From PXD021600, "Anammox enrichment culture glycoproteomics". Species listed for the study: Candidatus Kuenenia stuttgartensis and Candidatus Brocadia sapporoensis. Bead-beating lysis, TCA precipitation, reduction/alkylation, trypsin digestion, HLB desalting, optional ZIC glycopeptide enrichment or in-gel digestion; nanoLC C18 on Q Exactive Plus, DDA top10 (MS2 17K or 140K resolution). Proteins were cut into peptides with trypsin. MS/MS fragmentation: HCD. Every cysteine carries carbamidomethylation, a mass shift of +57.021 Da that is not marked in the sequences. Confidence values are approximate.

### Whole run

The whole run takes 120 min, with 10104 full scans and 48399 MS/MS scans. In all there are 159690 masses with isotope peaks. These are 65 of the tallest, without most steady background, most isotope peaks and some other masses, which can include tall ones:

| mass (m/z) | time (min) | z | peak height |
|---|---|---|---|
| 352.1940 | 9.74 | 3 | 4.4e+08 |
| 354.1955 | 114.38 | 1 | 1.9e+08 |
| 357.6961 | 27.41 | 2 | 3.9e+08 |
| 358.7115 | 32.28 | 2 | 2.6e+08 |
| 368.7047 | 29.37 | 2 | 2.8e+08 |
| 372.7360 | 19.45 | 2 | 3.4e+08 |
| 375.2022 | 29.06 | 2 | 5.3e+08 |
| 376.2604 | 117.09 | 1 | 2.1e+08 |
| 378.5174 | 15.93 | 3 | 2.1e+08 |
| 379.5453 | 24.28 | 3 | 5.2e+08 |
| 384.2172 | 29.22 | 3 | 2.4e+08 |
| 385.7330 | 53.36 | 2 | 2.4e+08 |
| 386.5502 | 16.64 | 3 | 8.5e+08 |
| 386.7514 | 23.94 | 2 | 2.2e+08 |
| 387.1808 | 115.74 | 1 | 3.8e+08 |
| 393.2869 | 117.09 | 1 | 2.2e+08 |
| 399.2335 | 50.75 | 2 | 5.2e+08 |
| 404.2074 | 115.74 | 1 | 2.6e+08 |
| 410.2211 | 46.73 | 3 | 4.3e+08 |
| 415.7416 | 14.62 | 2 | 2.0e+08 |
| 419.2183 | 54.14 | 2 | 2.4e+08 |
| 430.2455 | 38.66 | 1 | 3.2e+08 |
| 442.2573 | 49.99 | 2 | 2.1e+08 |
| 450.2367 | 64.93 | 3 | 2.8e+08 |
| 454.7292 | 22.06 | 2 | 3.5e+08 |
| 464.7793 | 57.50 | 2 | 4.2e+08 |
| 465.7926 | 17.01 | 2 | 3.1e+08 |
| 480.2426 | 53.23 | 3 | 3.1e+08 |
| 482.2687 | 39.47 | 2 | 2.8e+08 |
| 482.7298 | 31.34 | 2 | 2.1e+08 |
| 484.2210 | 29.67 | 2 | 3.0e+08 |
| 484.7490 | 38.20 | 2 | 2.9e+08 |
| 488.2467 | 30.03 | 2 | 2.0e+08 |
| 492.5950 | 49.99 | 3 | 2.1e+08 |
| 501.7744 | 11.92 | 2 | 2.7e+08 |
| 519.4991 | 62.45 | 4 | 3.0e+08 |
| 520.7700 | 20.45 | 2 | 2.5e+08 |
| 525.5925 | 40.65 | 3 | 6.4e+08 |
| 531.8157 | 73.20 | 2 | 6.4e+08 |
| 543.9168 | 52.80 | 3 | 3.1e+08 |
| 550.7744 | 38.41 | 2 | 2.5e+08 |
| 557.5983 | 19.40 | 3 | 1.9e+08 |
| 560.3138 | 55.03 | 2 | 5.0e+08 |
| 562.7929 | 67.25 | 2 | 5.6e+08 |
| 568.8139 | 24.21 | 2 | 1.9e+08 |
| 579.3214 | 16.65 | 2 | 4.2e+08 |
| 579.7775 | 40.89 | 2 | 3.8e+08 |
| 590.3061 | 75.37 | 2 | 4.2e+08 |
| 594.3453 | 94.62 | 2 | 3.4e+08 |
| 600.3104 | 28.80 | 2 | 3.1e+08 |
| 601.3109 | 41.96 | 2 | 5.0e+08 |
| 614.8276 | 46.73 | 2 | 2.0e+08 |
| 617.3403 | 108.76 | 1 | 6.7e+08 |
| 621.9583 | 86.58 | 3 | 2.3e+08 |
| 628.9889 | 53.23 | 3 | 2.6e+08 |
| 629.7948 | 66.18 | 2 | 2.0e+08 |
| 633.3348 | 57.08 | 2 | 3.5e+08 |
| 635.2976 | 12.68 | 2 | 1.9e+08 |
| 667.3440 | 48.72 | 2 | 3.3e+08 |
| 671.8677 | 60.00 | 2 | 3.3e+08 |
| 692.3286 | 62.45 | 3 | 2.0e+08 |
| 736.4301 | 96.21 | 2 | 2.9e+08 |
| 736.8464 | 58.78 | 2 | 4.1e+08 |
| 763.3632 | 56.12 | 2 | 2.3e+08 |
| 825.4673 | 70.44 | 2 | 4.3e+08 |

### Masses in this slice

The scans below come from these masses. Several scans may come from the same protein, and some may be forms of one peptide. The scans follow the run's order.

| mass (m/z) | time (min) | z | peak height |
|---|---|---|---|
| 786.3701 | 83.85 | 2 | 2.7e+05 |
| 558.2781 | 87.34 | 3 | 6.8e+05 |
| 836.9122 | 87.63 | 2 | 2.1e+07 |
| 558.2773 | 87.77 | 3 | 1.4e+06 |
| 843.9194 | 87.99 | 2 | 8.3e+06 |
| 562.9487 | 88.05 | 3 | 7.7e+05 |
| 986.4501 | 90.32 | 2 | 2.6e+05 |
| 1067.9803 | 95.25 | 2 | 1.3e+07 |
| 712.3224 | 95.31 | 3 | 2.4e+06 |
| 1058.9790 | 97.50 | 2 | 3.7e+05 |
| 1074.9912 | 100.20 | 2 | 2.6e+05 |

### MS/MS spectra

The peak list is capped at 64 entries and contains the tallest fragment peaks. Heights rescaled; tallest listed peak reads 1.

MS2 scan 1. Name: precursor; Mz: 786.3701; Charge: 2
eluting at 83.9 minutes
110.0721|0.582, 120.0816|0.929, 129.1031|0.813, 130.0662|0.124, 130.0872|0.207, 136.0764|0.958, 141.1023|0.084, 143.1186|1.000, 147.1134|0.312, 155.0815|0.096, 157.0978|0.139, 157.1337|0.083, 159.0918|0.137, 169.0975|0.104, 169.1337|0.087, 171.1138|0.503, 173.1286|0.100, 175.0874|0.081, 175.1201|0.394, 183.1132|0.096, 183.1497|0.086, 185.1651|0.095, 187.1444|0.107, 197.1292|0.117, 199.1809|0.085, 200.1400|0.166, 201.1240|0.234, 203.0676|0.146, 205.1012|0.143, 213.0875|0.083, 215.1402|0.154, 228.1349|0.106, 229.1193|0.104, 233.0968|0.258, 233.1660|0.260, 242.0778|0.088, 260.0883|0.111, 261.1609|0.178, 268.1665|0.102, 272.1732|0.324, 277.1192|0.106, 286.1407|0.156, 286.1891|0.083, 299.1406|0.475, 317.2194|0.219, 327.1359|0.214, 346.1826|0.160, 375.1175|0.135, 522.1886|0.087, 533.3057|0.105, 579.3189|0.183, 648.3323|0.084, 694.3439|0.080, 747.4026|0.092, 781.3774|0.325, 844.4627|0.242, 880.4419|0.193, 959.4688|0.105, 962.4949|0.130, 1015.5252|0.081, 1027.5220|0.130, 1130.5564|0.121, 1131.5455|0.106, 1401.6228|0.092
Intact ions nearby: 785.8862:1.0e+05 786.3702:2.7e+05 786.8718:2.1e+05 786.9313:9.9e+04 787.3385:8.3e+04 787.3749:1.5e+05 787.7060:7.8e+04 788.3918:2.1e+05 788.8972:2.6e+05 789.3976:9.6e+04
Fragment matches: {"imm(F)": 120.0816, "y1-H2O+": 129.1031, "y1-NH3+": 130.0872, "a2+": 143.1186, "y1+": 147.1134, "b2+": 171.1138, "int DSG-H2O": 242.0778, "int DSG": 260.0883, "b3+": 286.1407, "y3+": 317.2194, "int DSGD": 375.1175, "y5+": 579.3189, "y6+": 694.3439, "y7+": 781.3774, "y8+": 880.4419, "y9+": 1027.5220, "y13+": 1401.6228}
Best match: AVDSGDFVSDFDGIK
Confidence in the match: near certain, 99%
Source protein: Hemerythrin-like domain-containing protein (KsCSTR_33310, Q1Q4G9, Kuenenia stuttgartiensis)

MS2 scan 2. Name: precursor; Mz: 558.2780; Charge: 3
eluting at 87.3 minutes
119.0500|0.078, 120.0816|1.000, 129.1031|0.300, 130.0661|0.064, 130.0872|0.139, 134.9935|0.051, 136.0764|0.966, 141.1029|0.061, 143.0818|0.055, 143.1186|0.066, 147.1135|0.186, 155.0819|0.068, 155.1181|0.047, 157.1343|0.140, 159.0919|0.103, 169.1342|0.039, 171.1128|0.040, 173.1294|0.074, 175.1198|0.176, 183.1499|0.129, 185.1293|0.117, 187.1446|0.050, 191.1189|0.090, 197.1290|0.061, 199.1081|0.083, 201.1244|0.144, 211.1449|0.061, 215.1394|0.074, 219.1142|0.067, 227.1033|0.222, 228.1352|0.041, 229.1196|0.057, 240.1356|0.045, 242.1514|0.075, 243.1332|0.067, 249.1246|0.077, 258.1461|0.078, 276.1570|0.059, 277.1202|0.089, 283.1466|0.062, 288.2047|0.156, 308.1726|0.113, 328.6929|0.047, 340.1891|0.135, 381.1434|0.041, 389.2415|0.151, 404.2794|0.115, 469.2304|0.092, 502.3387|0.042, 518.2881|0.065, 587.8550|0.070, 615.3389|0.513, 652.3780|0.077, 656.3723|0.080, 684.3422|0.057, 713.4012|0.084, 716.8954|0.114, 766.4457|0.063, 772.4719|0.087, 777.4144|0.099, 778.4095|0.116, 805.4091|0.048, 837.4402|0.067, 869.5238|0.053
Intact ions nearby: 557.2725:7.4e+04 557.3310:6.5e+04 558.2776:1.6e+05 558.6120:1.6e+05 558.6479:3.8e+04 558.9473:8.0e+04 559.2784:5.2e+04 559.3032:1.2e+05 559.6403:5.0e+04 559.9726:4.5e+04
Fragment matches: {"imm(F)": 120.0816, "y1-H2O+": 129.1031, "y1-NH3+": 130.0872, "imm(Y)": 136.0764, "y1+": 147.1135, "a2+": 157.1343, "b2+": 185.1293, "int AF-CO": 191.1189, "int PE-CO": 199.1081, "int EL-CO": 215.1394, "int AF": 219.1142, "int PE": 227.1033, "int EL": 243.1332, "int TF": 249.1246, "y2-H2O+": 258.1461, "y2+": 276.1570, "int FE": 277.1202, "y5++": 308.1726, "int PEL": 340.1891, "y3+": 389.2415, "int PELE": 469.2304, "y4+": 518.2881, "y5+": 615.3389, "y6+": 778.4095}
Best match: IAFEEGTFYPELEK
Confidence in the match: near certain, 99%
Source protein: Hemerythrin-like domain-containing protein (KsCSTR_33310, Q1Q4G9, Kuenenia stuttgartiensis)

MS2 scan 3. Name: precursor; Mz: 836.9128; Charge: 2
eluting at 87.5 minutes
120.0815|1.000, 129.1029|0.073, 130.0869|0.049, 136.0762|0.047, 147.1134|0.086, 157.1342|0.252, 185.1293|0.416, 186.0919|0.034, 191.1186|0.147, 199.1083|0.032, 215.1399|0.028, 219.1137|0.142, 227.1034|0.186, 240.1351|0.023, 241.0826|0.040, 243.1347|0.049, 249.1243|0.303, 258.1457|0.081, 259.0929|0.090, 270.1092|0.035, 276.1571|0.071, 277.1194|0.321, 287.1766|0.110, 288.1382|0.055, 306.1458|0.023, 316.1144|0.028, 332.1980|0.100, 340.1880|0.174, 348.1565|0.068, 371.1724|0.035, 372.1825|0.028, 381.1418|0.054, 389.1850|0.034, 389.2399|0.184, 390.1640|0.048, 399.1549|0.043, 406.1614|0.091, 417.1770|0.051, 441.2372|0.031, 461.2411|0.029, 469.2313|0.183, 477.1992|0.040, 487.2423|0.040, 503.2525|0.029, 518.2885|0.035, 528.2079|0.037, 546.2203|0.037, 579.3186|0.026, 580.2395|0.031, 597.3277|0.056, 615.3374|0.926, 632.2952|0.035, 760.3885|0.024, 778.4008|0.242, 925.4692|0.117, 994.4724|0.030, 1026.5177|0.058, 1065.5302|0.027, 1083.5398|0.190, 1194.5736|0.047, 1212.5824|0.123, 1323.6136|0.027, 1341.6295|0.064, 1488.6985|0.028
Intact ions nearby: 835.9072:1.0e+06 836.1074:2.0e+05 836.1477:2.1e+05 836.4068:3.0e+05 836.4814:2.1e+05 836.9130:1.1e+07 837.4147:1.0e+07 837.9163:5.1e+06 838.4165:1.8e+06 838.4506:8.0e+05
The same neutral mass as scan 2, at another charge and at about the same time. Shared peaks include scan 2's b2+, y1+, y2+, y3+, y4+, y5+ and y6+.
Fragment matches: {"imm(F)": 120.0815, "y1-H2O+": 129.1029, "y1-NH3+": 130.0869, "imm(Y)": 136.0762, "y1+": 147.1134, "a2+": 157.1342, "b2+": 185.1293, "int AF-CO": 191.1186, "int PE-CO": 199.1083, "int EL-CO": 215.1399, "int AF": 219.1137, "int PE": 227.1034, "int EE-H2O": 241.0826, "int EL": 243.1347, "int TF": 249.1243, "y2-H2O+": 258.1457, "int EE": 259.0929, "y2+": 276.1571, "int FE": 277.1194, "int GTF": 306.1458, "int EEG": 316.1144, "b3+": 332.1980, "int PEL": 340.1880, "int AFE": 348.1565, "y3+": 389.2399, "int FEE": 406.1614, "b4+": 461.2411, "int PELE": 469.2313, "int AFEE": 477.1992, "int YPEL": 503.2525, "y4+": 518.2885, "y5-H2O+": 597.3277, "y5+": 615.3374, "y6-H2O+": 760.3885, "y6+": 778.4008, "y7+": 925.4692, "y8+": 1026.5177, "y9-H2O+": 1065.5302, "y9+": 1083.5398, "y10-H2O+": 1194.5736, "y10+": 1212.5824, "y11-H2O+": 1323.6136, "y11+": 1341.6295, "y12+": 1488.6985}
Best match: IAFEEGTFYPELEK
Confidence in the match: near certain, 99%
Source protein: Hemerythrin-like domain-containing protein (KsCSTR_33310, Q1Q4G9, Kuenenia stuttgartiensis)

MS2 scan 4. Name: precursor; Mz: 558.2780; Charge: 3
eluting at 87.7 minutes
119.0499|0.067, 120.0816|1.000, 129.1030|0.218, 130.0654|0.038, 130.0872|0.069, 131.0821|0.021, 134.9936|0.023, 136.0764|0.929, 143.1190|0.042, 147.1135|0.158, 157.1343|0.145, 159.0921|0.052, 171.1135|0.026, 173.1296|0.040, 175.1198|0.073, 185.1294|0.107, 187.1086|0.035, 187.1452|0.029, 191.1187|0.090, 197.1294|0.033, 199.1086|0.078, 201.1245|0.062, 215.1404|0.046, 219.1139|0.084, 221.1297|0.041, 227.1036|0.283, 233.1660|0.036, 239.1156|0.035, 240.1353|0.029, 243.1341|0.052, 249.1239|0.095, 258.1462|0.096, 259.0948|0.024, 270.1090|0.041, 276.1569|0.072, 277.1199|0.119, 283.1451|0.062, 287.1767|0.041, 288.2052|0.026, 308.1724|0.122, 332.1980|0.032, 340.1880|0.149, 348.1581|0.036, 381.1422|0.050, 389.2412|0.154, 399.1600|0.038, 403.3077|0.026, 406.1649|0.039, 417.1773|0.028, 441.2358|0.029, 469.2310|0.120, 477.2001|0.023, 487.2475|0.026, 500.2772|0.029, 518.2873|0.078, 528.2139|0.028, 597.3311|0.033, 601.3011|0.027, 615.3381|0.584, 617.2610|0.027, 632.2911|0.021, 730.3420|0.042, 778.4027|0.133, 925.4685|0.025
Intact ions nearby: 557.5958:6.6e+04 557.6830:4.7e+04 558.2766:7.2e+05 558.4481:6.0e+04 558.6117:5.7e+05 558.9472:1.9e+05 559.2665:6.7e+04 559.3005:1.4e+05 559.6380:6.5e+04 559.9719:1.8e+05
Same precursor as scan 2 and at about the same time. Recurring here: that scan's b2+, y1+, y2+, y3+, y4+, y5+, y5++ and y6+.
Fragment matches: {"imm(F)": 120.0816, "y1-H2O+": 129.1030, "y1-NH3+": 130.0872, "imm(Y)": 136.0764, "y1+": 147.1135, "a2+": 157.1343, "b2+": 185.1294, "int AF-CO": 191.1187, "int PE-CO": 199.1086, "int EL-CO": 215.1404, "int AF": 219.1139, "int TF-CO": 221.1297, "int PE": 227.1036, "int EL": 243.1341, "int TF": 249.1239, "y2-H2O+": 258.1462, "int EE": 259.0948, "y2+": 276.1569, "int FE": 277.1199, "y5++": 308.1724, "b3+": 332.1980, "int PEL": 340.1880, "int AFE": 348.1581, "y3+": 389.2412, "int FEE": 406.1649, "int PELE": 469.2310, "int AFEE": 477.2001, "y4-H2O+": 500.2772, "y4+": 518.2873, "y5-H2O+": 597.3311, "y5+": 615.3381, "b7-H2O+": 730.3420, "y6+": 778.4027, "y7+": 925.4685}
Best match: IAFEEGTFYPELEK
Confidence in the match: near certain, 99%
Source protein: Hemerythrin-like domain-containing protein (KsCSTR_33310, Q1Q4G9, Kuenenia stuttgartiensis)

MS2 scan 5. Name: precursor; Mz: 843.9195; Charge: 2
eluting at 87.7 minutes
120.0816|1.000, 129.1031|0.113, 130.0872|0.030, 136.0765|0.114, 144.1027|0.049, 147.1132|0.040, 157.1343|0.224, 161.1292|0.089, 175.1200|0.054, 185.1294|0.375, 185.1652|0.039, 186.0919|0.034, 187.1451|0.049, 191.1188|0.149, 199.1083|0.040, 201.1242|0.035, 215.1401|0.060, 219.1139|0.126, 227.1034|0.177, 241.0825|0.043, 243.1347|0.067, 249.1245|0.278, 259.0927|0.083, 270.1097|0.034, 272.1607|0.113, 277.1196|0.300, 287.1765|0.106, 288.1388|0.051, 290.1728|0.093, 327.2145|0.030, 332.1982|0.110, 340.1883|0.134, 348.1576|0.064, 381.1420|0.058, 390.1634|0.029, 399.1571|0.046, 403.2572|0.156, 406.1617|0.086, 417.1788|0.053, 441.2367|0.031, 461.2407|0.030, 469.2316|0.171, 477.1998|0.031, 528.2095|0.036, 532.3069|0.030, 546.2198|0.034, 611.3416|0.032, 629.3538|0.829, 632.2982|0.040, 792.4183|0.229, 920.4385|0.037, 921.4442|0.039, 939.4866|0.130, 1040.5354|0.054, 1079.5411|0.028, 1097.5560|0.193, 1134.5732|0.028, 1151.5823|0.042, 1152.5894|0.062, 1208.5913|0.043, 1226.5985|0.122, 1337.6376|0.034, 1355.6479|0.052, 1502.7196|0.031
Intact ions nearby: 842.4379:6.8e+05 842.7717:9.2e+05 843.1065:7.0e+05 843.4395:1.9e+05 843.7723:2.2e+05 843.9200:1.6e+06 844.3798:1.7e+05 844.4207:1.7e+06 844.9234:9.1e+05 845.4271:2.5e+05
Against scan 2, the neutral mass is about 14.01 Da heavier. Shared peaks include scan 2's b2+ and y1+. Moved by the same mass: that scan's y2+ to 290.1728, y3+ to 403.2572, y5+ to 629.3538, y6+ to 792.4183.
Fragment matches: {"imm(F)": 120.0816, "y1-H2O+": 129.1031, "y1-NH3+": 130.0872, "imm(Y)": 136.0765, "y1+": 147.1132, "a2+": 157.1343, "b2+": 185.1294, "int AF-CO": 191.1188, "int PE-CO": 199.1083, "int EL-CO": 215.1401, "int AF": 219.1139, "int PE": 227.1034, "int EE-H2O": 241.0825, "int EL": 243.1347, "int TF": 249.1245, "int EE": 259.0927, "y2-H2O+": 272.1607, "int FE": 277.1196, "y2+": 290.1728, "b3+": 332.1982, "int PEL": 340.1883, "int AFE": 348.1576, "y3+": 403.2572, "int FEE": 406.1617, "b4+": 461.2407, "int AFEE": 477.1998, "y5-H2O+": 611.3416, "y5+": 629.3538, "y6+": 792.4183, "y7+": 939.4866, "y8+": 1040.5354, "y9-H2O+": 1079.5411, "y9+": 1097.5560, "y10-H2O+": 1208.5913, "y10+": 1226.5985, "y11-H2O+": 1337.6376, "y11+": 1355.6479, "y12+": 1502.7196}
Best match: IAFEEGTFYPELE[+14.0157]K
Confidence in the match: very likely, 90%
Source protein: Hemerythrin-like domain-containing protein (KsCSTR_33310, Q1Q4G9, Kuenenia stuttgartiensis)

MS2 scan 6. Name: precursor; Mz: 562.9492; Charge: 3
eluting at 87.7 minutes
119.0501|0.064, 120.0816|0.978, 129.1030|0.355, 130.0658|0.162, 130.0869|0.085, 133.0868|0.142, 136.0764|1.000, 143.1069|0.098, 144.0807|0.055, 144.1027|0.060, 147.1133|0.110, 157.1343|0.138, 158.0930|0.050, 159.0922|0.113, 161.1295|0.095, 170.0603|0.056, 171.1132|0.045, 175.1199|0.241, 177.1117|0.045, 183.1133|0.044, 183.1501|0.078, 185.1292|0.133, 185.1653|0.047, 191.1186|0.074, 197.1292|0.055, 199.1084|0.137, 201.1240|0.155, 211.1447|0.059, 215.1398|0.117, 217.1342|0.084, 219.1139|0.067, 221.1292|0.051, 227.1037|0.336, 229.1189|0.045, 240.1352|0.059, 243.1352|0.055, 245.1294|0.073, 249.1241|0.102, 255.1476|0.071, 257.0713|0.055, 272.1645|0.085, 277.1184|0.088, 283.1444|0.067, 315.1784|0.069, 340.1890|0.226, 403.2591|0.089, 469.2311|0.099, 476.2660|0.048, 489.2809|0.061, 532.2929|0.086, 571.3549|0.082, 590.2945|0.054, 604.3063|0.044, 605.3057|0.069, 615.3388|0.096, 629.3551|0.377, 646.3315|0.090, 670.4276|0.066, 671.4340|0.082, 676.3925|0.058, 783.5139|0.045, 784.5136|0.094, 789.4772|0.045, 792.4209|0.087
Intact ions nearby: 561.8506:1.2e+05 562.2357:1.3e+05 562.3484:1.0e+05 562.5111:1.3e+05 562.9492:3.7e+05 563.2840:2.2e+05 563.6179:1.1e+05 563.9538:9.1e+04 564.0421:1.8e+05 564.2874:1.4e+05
Fragment matches: {"imm(F)": 120.0816, "y1-H2O+": 129.1030, "y1-NH3+": 130.0869, "imm(Y)": 136.0764, "y1+": 147.1133, "a2+": 157.1343, "b2+": 185.1292, "int AF-CO": 191.1186, "int PE-CO": 199.1084, "int EL-CO": 215.1398, "int AF": 219.1139, "int TF-CO": 221.1292, "int PE": 227.1037, "int EL": 243.1352, "int TF": 249.1241, "y2-H2O+": 272.1645, "int FE": 277.1184, "y5++": 315.1784, "int PEL": 340.1890, "y3+": 403.2591, "y4+": 532.2929, "y5+": 629.3551, "y6+": 792.4209}
Best match: IAFEEGTFYPELE[+14.0157]K
Confidence in the match: toss-up, 40%
Source protein: Hemerythrin-like domain-containing protein (KsCSTR_33310, Q1Q4G9, Kuenenia stuttgartiensis), if the peptide is right

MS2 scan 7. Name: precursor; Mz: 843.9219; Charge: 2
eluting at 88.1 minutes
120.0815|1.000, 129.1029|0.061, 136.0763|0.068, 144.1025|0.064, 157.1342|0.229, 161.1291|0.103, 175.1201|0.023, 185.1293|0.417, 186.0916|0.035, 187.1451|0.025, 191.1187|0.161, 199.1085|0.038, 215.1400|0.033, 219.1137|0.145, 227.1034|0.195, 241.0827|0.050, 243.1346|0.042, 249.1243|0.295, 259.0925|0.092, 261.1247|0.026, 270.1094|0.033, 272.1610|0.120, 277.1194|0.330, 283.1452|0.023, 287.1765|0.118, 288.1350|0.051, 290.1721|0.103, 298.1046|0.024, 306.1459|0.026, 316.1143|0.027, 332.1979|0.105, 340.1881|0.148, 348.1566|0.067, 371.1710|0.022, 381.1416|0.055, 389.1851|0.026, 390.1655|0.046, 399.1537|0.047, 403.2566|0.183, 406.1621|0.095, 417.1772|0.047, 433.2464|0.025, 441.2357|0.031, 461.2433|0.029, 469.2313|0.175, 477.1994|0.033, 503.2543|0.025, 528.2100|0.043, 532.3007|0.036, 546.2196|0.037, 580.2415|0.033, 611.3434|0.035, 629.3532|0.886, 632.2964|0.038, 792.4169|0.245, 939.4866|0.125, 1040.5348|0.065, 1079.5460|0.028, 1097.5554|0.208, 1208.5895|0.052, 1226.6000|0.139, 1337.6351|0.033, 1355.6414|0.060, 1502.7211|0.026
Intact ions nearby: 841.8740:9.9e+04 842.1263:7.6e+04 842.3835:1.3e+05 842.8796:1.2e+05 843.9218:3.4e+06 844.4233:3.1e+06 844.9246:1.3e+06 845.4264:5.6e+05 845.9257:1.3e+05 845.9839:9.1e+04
Fragment matches: {"imm(F)": 120.0815, "y1-H2O+": 129.1029, "imm(Y)": 136.0763, "a2+": 157.1342, "b2+": 185.1293, "int AF-CO": 191.1187, "int PE-CO": 199.1085, "int EL-CO": 215.1400, "int AF": 219.1137, "int PE": 227.1034, "int EE-H2O": 241.0827, "int EL": 243.1346, "int TF": 249.1243, "int EE": 259.0925, "int YP": 261.1247, "y2-H2O+": 272.1610, "int FE": 277.1194, "int GTF-H2O": 288.1350, "y2+": 290.1721, "int EEG-H2O": 298.1046, "int GTF": 306.1459, "int EEG": 316.1143, "b3+": 332.1979, "int PEL": 340.1881, "int AFE": 348.1566, "int YPE": 390.1655, "y3+": 403.2566, "int FEE": 406.1621, "a4+": 433.2464, "b4+": 461.2433, "int AFEE": 477.1994, "int YPEL": 503.2543, "y4+": 532.3007, "y5-H2O+": 611.3434, "y5+": 629.3532, "y6+": 792.4169, "y7+": 939.4866, "y8+": 1040.5348, "y9-H2O+": 1079.5460, "y9+": 1097.5554, "y10-H2O+": 1208.5895, "y10+": 1226.6000, "y11-H2O+": 1337.6351, "y11+": 1355.6414, "y12+": 1502.7211}
Best match: IAFEEGTFYPELE[+14.0157]K
Confidence in the match: toss-up, 45%
Not ruled out: IAFEEGTFYPELEK[+14.0157] [toss-up, 45%]
Source protein: Hemerythrin-like domain-containing protein (KsCSTR_33310, Q1Q4G9, Kuenenia stuttgartiensis)

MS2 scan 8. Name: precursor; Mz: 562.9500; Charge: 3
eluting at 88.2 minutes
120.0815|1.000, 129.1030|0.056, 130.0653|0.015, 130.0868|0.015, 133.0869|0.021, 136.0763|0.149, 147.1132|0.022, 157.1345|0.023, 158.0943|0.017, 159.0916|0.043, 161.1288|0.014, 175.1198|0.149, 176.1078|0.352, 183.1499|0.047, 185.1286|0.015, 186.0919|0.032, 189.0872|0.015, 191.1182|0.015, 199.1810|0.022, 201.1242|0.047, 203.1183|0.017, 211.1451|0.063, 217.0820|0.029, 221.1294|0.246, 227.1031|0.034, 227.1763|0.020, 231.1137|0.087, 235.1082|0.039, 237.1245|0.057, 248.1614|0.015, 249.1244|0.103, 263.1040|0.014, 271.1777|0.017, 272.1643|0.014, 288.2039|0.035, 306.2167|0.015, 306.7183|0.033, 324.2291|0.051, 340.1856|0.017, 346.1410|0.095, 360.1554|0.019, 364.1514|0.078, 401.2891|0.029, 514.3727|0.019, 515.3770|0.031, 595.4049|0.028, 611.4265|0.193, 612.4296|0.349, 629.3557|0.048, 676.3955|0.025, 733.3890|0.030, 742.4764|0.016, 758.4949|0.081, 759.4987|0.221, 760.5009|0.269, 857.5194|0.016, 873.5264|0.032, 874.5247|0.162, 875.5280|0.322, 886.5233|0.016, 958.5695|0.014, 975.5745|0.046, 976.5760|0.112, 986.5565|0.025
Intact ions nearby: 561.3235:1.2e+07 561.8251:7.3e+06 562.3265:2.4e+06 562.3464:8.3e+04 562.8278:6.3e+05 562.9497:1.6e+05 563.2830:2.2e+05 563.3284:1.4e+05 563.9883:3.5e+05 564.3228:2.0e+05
Fragment matches: none made
Best match: unidentified

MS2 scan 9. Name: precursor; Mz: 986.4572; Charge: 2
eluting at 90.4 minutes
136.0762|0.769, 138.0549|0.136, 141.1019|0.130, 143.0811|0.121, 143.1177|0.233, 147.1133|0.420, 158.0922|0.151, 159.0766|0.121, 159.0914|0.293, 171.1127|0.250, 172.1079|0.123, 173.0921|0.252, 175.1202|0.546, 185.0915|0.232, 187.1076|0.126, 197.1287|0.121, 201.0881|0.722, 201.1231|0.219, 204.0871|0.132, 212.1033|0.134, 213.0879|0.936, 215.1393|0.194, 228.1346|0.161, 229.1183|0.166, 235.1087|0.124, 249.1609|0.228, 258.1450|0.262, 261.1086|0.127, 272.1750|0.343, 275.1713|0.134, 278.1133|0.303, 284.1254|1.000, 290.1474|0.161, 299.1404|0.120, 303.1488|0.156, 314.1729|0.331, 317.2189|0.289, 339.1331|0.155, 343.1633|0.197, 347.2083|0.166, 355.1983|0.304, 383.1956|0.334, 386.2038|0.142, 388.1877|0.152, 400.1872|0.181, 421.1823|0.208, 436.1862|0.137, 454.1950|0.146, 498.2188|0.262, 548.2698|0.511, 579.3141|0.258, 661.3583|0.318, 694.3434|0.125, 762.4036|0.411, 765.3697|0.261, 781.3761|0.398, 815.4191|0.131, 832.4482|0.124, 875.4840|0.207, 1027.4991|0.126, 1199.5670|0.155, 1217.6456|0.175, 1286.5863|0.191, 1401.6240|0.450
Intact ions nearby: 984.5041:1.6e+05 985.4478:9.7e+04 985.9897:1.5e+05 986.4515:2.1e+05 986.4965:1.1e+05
Compared with scan 1, this peptide measures about 400.17 Da heavier. The peaks in common include that scan's y1+, y3+, y5+, y6+, y7+ and y13+.
Fragment matches: {"y1+": 147.1133, "a3+": 258.1450, "y3+": 317.2189, "b5-H2O+": 454.1950, "y5+": 579.3141, "y6+": 694.3434, "y7+": 781.3761, "y11+": 1199.5670, "y12+": 1286.5863, "y13+": 1401.6240}
Best match: STPDAVDSGDFVSDFDGIK
Confidence in the match: very likely, 90%
Source protein: Hemerythrin-like domain-containing protein (KsCSTR_33310, Q1Q4G9, Kuenenia stuttgartiensis)

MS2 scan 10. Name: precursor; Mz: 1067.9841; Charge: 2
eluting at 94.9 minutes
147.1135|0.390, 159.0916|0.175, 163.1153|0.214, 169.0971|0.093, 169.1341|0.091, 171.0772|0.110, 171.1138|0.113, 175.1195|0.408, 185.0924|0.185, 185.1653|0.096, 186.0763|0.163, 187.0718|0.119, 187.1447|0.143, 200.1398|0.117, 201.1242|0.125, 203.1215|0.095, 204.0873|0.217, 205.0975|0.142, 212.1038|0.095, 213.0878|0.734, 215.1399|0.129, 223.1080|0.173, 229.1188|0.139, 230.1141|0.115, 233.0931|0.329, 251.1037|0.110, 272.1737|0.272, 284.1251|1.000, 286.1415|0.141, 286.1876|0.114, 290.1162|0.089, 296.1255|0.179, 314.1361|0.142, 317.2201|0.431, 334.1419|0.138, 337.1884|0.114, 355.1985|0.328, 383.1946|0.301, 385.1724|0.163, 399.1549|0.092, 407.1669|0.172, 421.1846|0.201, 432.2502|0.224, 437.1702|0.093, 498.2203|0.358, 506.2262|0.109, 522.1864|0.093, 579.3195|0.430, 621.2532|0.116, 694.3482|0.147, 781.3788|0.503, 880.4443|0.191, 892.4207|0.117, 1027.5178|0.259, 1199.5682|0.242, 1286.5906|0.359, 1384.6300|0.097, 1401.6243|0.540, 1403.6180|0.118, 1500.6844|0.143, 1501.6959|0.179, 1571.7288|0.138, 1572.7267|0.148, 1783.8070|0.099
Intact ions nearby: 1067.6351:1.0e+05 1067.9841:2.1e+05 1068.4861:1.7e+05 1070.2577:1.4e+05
Relative to scan 9, this peptide measures about 163.05 Da heavier. The peaks in common include that scan's y1+, y3+, y5+, y6+, y7+, y11+, y12+ and y13+.
Fragment matches: {"y1+": 147.1135, "a2+": 223.1080, "b2-H2O+": 233.0931, "b2+": 251.1037, "int PDA": 284.1251, "int STP": 286.1415, "int TPD-H2O": 296.1255, "int TPD": 314.1361, "y3+": 317.2201, "b3-H2O+": 334.1419, "int PDAV": 383.1946, "int TPDA": 385.1724, "y4+": 432.2502, "int PDAVD": 498.2203, "y5+": 579.3195, "y6+": 694.3482, "y7+": 781.3788, "y8+": 880.4443, "y17++": 892.4207, "y9+": 1027.5178, "y11+": 1199.5682, "y12+": 1286.5906, "y13+": 1401.6243, "y14+": 1500.6844, "y14+ isotope": 1501.6959, "y15+": 1571.7288, "y15+ isotope": 1572.7267, "y17+": 1783.8070}
Best match: YSTPDAVDSGDFVSDFDGIK
Confidence in the match: near certain, 99%
Source protein: Hemerythrin-like domain-containing protein (KsCSTR_33310, Q1Q4G9, Kuenenia stuttgartiensis)

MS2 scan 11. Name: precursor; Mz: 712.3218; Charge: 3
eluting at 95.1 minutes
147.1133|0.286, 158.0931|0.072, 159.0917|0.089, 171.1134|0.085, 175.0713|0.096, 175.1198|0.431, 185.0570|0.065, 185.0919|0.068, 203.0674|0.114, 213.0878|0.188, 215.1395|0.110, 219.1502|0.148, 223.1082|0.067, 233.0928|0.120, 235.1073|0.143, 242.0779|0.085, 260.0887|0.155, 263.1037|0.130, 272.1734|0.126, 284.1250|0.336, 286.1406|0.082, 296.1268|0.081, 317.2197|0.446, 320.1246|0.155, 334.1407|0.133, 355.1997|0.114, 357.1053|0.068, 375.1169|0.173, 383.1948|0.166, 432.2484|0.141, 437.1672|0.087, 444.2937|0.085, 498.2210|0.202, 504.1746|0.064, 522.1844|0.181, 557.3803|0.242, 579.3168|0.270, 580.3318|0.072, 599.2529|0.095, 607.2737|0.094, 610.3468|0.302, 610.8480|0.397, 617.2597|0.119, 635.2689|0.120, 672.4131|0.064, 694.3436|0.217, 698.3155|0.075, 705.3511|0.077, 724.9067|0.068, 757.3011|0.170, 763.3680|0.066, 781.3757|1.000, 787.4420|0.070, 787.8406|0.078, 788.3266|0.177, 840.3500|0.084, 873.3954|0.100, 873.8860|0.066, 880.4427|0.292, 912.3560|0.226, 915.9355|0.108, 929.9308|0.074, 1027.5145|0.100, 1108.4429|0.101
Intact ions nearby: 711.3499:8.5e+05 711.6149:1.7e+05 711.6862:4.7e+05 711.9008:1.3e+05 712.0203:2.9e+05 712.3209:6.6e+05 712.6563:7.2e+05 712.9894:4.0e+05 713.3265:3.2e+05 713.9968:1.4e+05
Same neutral mass as scan 10, in a different charge state and at about the same time. The peaks in common include scan 10's y1+, y3+, y4+, y5+, y6+, y7+, y8+ and y9+.
Fragment matches: {"y1+": 147.1133, "a2+": 223.1082, "b2-H2O+": 233.0928, "int DSG-H2O": 242.0779, "int DSG": 260.0887, "int PDA": 284.1250, "int STP": 286.1406, "y3+": 317.2197, "int GDF": 320.1246, "b3-H2O+": 334.1407, "int DSGD": 375.1169, "int PDAV": 383.1948, "y4+": 432.2484, "int PDAVD": 498.2210, "y5+": 579.3168, "a6+": 607.2737, "b6-H2O+": 617.2597, "b6+": 635.2689, "y6+": 694.3436, "y7-H2O+": 763.3680, "y7+": 781.3757, "y8+": 880.4427, "y9+": 1027.5145, "b11+": 1108.4429}
Best match: YSTPDAVDSGDFVSDFDGIK
Confidence in the match: very likely, 90%
Source protein: Hemerythrin-like domain-containing protein (KsCSTR_33310, Q1Q4G9, Kuenenia stuttgartiensis)

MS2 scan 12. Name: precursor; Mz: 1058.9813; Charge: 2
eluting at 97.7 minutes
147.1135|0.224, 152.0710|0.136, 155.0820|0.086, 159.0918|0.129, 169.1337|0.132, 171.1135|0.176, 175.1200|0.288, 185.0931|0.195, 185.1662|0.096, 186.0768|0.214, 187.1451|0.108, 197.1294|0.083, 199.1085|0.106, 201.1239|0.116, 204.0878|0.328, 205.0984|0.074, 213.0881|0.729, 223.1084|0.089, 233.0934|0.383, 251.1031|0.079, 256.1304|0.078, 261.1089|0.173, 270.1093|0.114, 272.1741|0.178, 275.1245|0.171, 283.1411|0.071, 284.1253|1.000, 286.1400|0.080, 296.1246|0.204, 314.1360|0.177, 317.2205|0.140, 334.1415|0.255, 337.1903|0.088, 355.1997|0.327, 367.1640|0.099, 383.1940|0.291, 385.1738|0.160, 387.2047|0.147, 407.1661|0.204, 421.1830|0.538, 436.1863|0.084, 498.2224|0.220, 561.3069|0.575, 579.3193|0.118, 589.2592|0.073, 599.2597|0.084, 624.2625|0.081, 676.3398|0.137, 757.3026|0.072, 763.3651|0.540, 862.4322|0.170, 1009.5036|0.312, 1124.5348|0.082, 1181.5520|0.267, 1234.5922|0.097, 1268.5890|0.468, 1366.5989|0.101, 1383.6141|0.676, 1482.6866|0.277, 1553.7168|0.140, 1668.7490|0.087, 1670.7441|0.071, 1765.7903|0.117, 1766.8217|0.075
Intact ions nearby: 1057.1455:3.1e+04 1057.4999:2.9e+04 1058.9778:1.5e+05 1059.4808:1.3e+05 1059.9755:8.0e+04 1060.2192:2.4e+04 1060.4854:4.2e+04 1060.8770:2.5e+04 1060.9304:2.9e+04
Against scan 11, this peptide measures about 18.00 Da lighter. The peaks in common include scan 11's y1+ and y3+. Shifted by that mass: scan 11's y6+ to 676.3398, y7+ to 763.3651, y8+ to 862.4322, y9+ to 1009.5036.
Fragment matches: {"y1+": 147.1135, "a2+": 223.1084, "b2-H2O+": 233.0934, "b2+": 251.1031, "int PDA": 284.1253, "int STP": 286.1400, "int TPD-H2O": 296.1246, "int TPD": 314.1360, "y3+": 317.2205, "b3-H2O+": 334.1415, "int PDAV": 383.1940, "int TPDA": 385.1738, "int PDAVD": 498.2224, "y5+": 561.3069, "y6+": 676.3398, "y7+": 763.3651, "y8+": 862.4322, "y9+": 1009.5036, "y10+": 1124.5348, "y11+": 1181.5520, "y12+": 1268.5890, "y13-NH3+": 1366.5989, "y13+": 1383.6141, "y14+": 1482.6866, "y15+": 1553.7168, "y16+": 1668.7490, "y17+": 1765.7903}
Best match: YSTPDAVDSGDFVSDFD[-18.0106]GIK
Confidence in the match: likely, 70%
Not ruled out: YSTPDAVDSGDFVSD[-18.0106]FDGIK [long shot, 20%]
Source protein: Hemerythrin-like domain-containing protein (KsCSTR_33310, Q1Q4G9, Kuenenia stuttgartiensis)

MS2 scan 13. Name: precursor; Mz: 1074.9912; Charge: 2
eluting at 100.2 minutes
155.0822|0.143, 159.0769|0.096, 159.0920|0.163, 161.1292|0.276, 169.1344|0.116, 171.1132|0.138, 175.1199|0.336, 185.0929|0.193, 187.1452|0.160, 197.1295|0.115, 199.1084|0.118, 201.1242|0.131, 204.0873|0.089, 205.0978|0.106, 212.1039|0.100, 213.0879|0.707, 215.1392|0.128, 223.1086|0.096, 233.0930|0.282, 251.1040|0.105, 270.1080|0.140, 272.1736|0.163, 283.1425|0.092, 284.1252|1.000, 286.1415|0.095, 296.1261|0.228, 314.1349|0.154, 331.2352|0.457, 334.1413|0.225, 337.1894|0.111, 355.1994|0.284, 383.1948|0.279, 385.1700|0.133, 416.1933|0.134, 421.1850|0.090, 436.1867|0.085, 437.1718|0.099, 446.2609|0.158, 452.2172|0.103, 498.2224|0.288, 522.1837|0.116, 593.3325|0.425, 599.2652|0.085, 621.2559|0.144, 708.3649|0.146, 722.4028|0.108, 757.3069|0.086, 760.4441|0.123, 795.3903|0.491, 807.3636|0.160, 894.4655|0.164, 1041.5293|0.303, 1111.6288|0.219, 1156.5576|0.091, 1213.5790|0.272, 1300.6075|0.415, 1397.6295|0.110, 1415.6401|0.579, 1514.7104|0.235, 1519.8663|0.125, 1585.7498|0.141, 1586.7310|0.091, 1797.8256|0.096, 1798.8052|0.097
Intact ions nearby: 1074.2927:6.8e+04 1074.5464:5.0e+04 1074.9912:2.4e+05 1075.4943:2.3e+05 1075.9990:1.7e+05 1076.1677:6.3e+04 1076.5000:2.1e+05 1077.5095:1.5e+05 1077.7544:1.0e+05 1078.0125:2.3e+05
Fragment matches: none made
Best match: no reliable match

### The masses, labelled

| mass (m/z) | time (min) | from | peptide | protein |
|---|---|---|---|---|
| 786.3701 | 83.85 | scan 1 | AVDSGDFVSDFDGIK | Hemerythrin-like domain-containing protein (Q1Q4G9) |
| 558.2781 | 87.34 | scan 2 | IAFEEGTFYPELEK | Hemerythrin-like domain-containing protein (Q1Q4G9) |
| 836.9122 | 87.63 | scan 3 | IAFEEGTFYPELEK | Hemerythrin-like domain-containing protein (Q1Q4G9) |
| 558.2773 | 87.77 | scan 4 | IAFEEGTFYPELEK | Hemerythrin-like domain-containing protein (Q1Q4G9) |
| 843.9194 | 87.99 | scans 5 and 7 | IAFEEGTFYPELE[+14.0157]K | Hemerythrin-like domain-containing protein (Q1Q4G9) |
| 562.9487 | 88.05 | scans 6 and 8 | IAFEEGTFYPELE[+14.0157]K (only a guess) | Hemerythrin-like domain-containing protein (Q1Q4G9), if the peptide is right |
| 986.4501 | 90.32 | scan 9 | STPDAVDSGDFVSDFDGIK | Hemerythrin-like domain-containing protein (Q1Q4G9) |
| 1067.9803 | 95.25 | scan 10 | YSTPDAVDSGDFVSDFDGIK | Hemerythrin-like domain-containing protein (Q1Q4G9) |
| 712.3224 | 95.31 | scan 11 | YSTPDAVDSGDFVSDFDGIK | Hemerythrin-like domain-containing protein (Q1Q4G9) |
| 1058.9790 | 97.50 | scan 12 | YSTPDAVDSGDFVSDFD[-18.0106]GIK (site uncertain) | Hemerythrin-like domain-containing protein (Q1Q4G9) |
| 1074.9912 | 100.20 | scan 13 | unknown | - |

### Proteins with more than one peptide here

- Scans 1, 2, 3, 4, 5, 7, 9, 10, 11 and 12: 4 peptides of Hemerythrin-like domain-containing protein (KsCSTR_33310, Q1Q4G9, Kuenenia stuttgartiensis). These scans cover residues 90-109 and 116-129 of its 132 residues. Scan 6 may belong here too.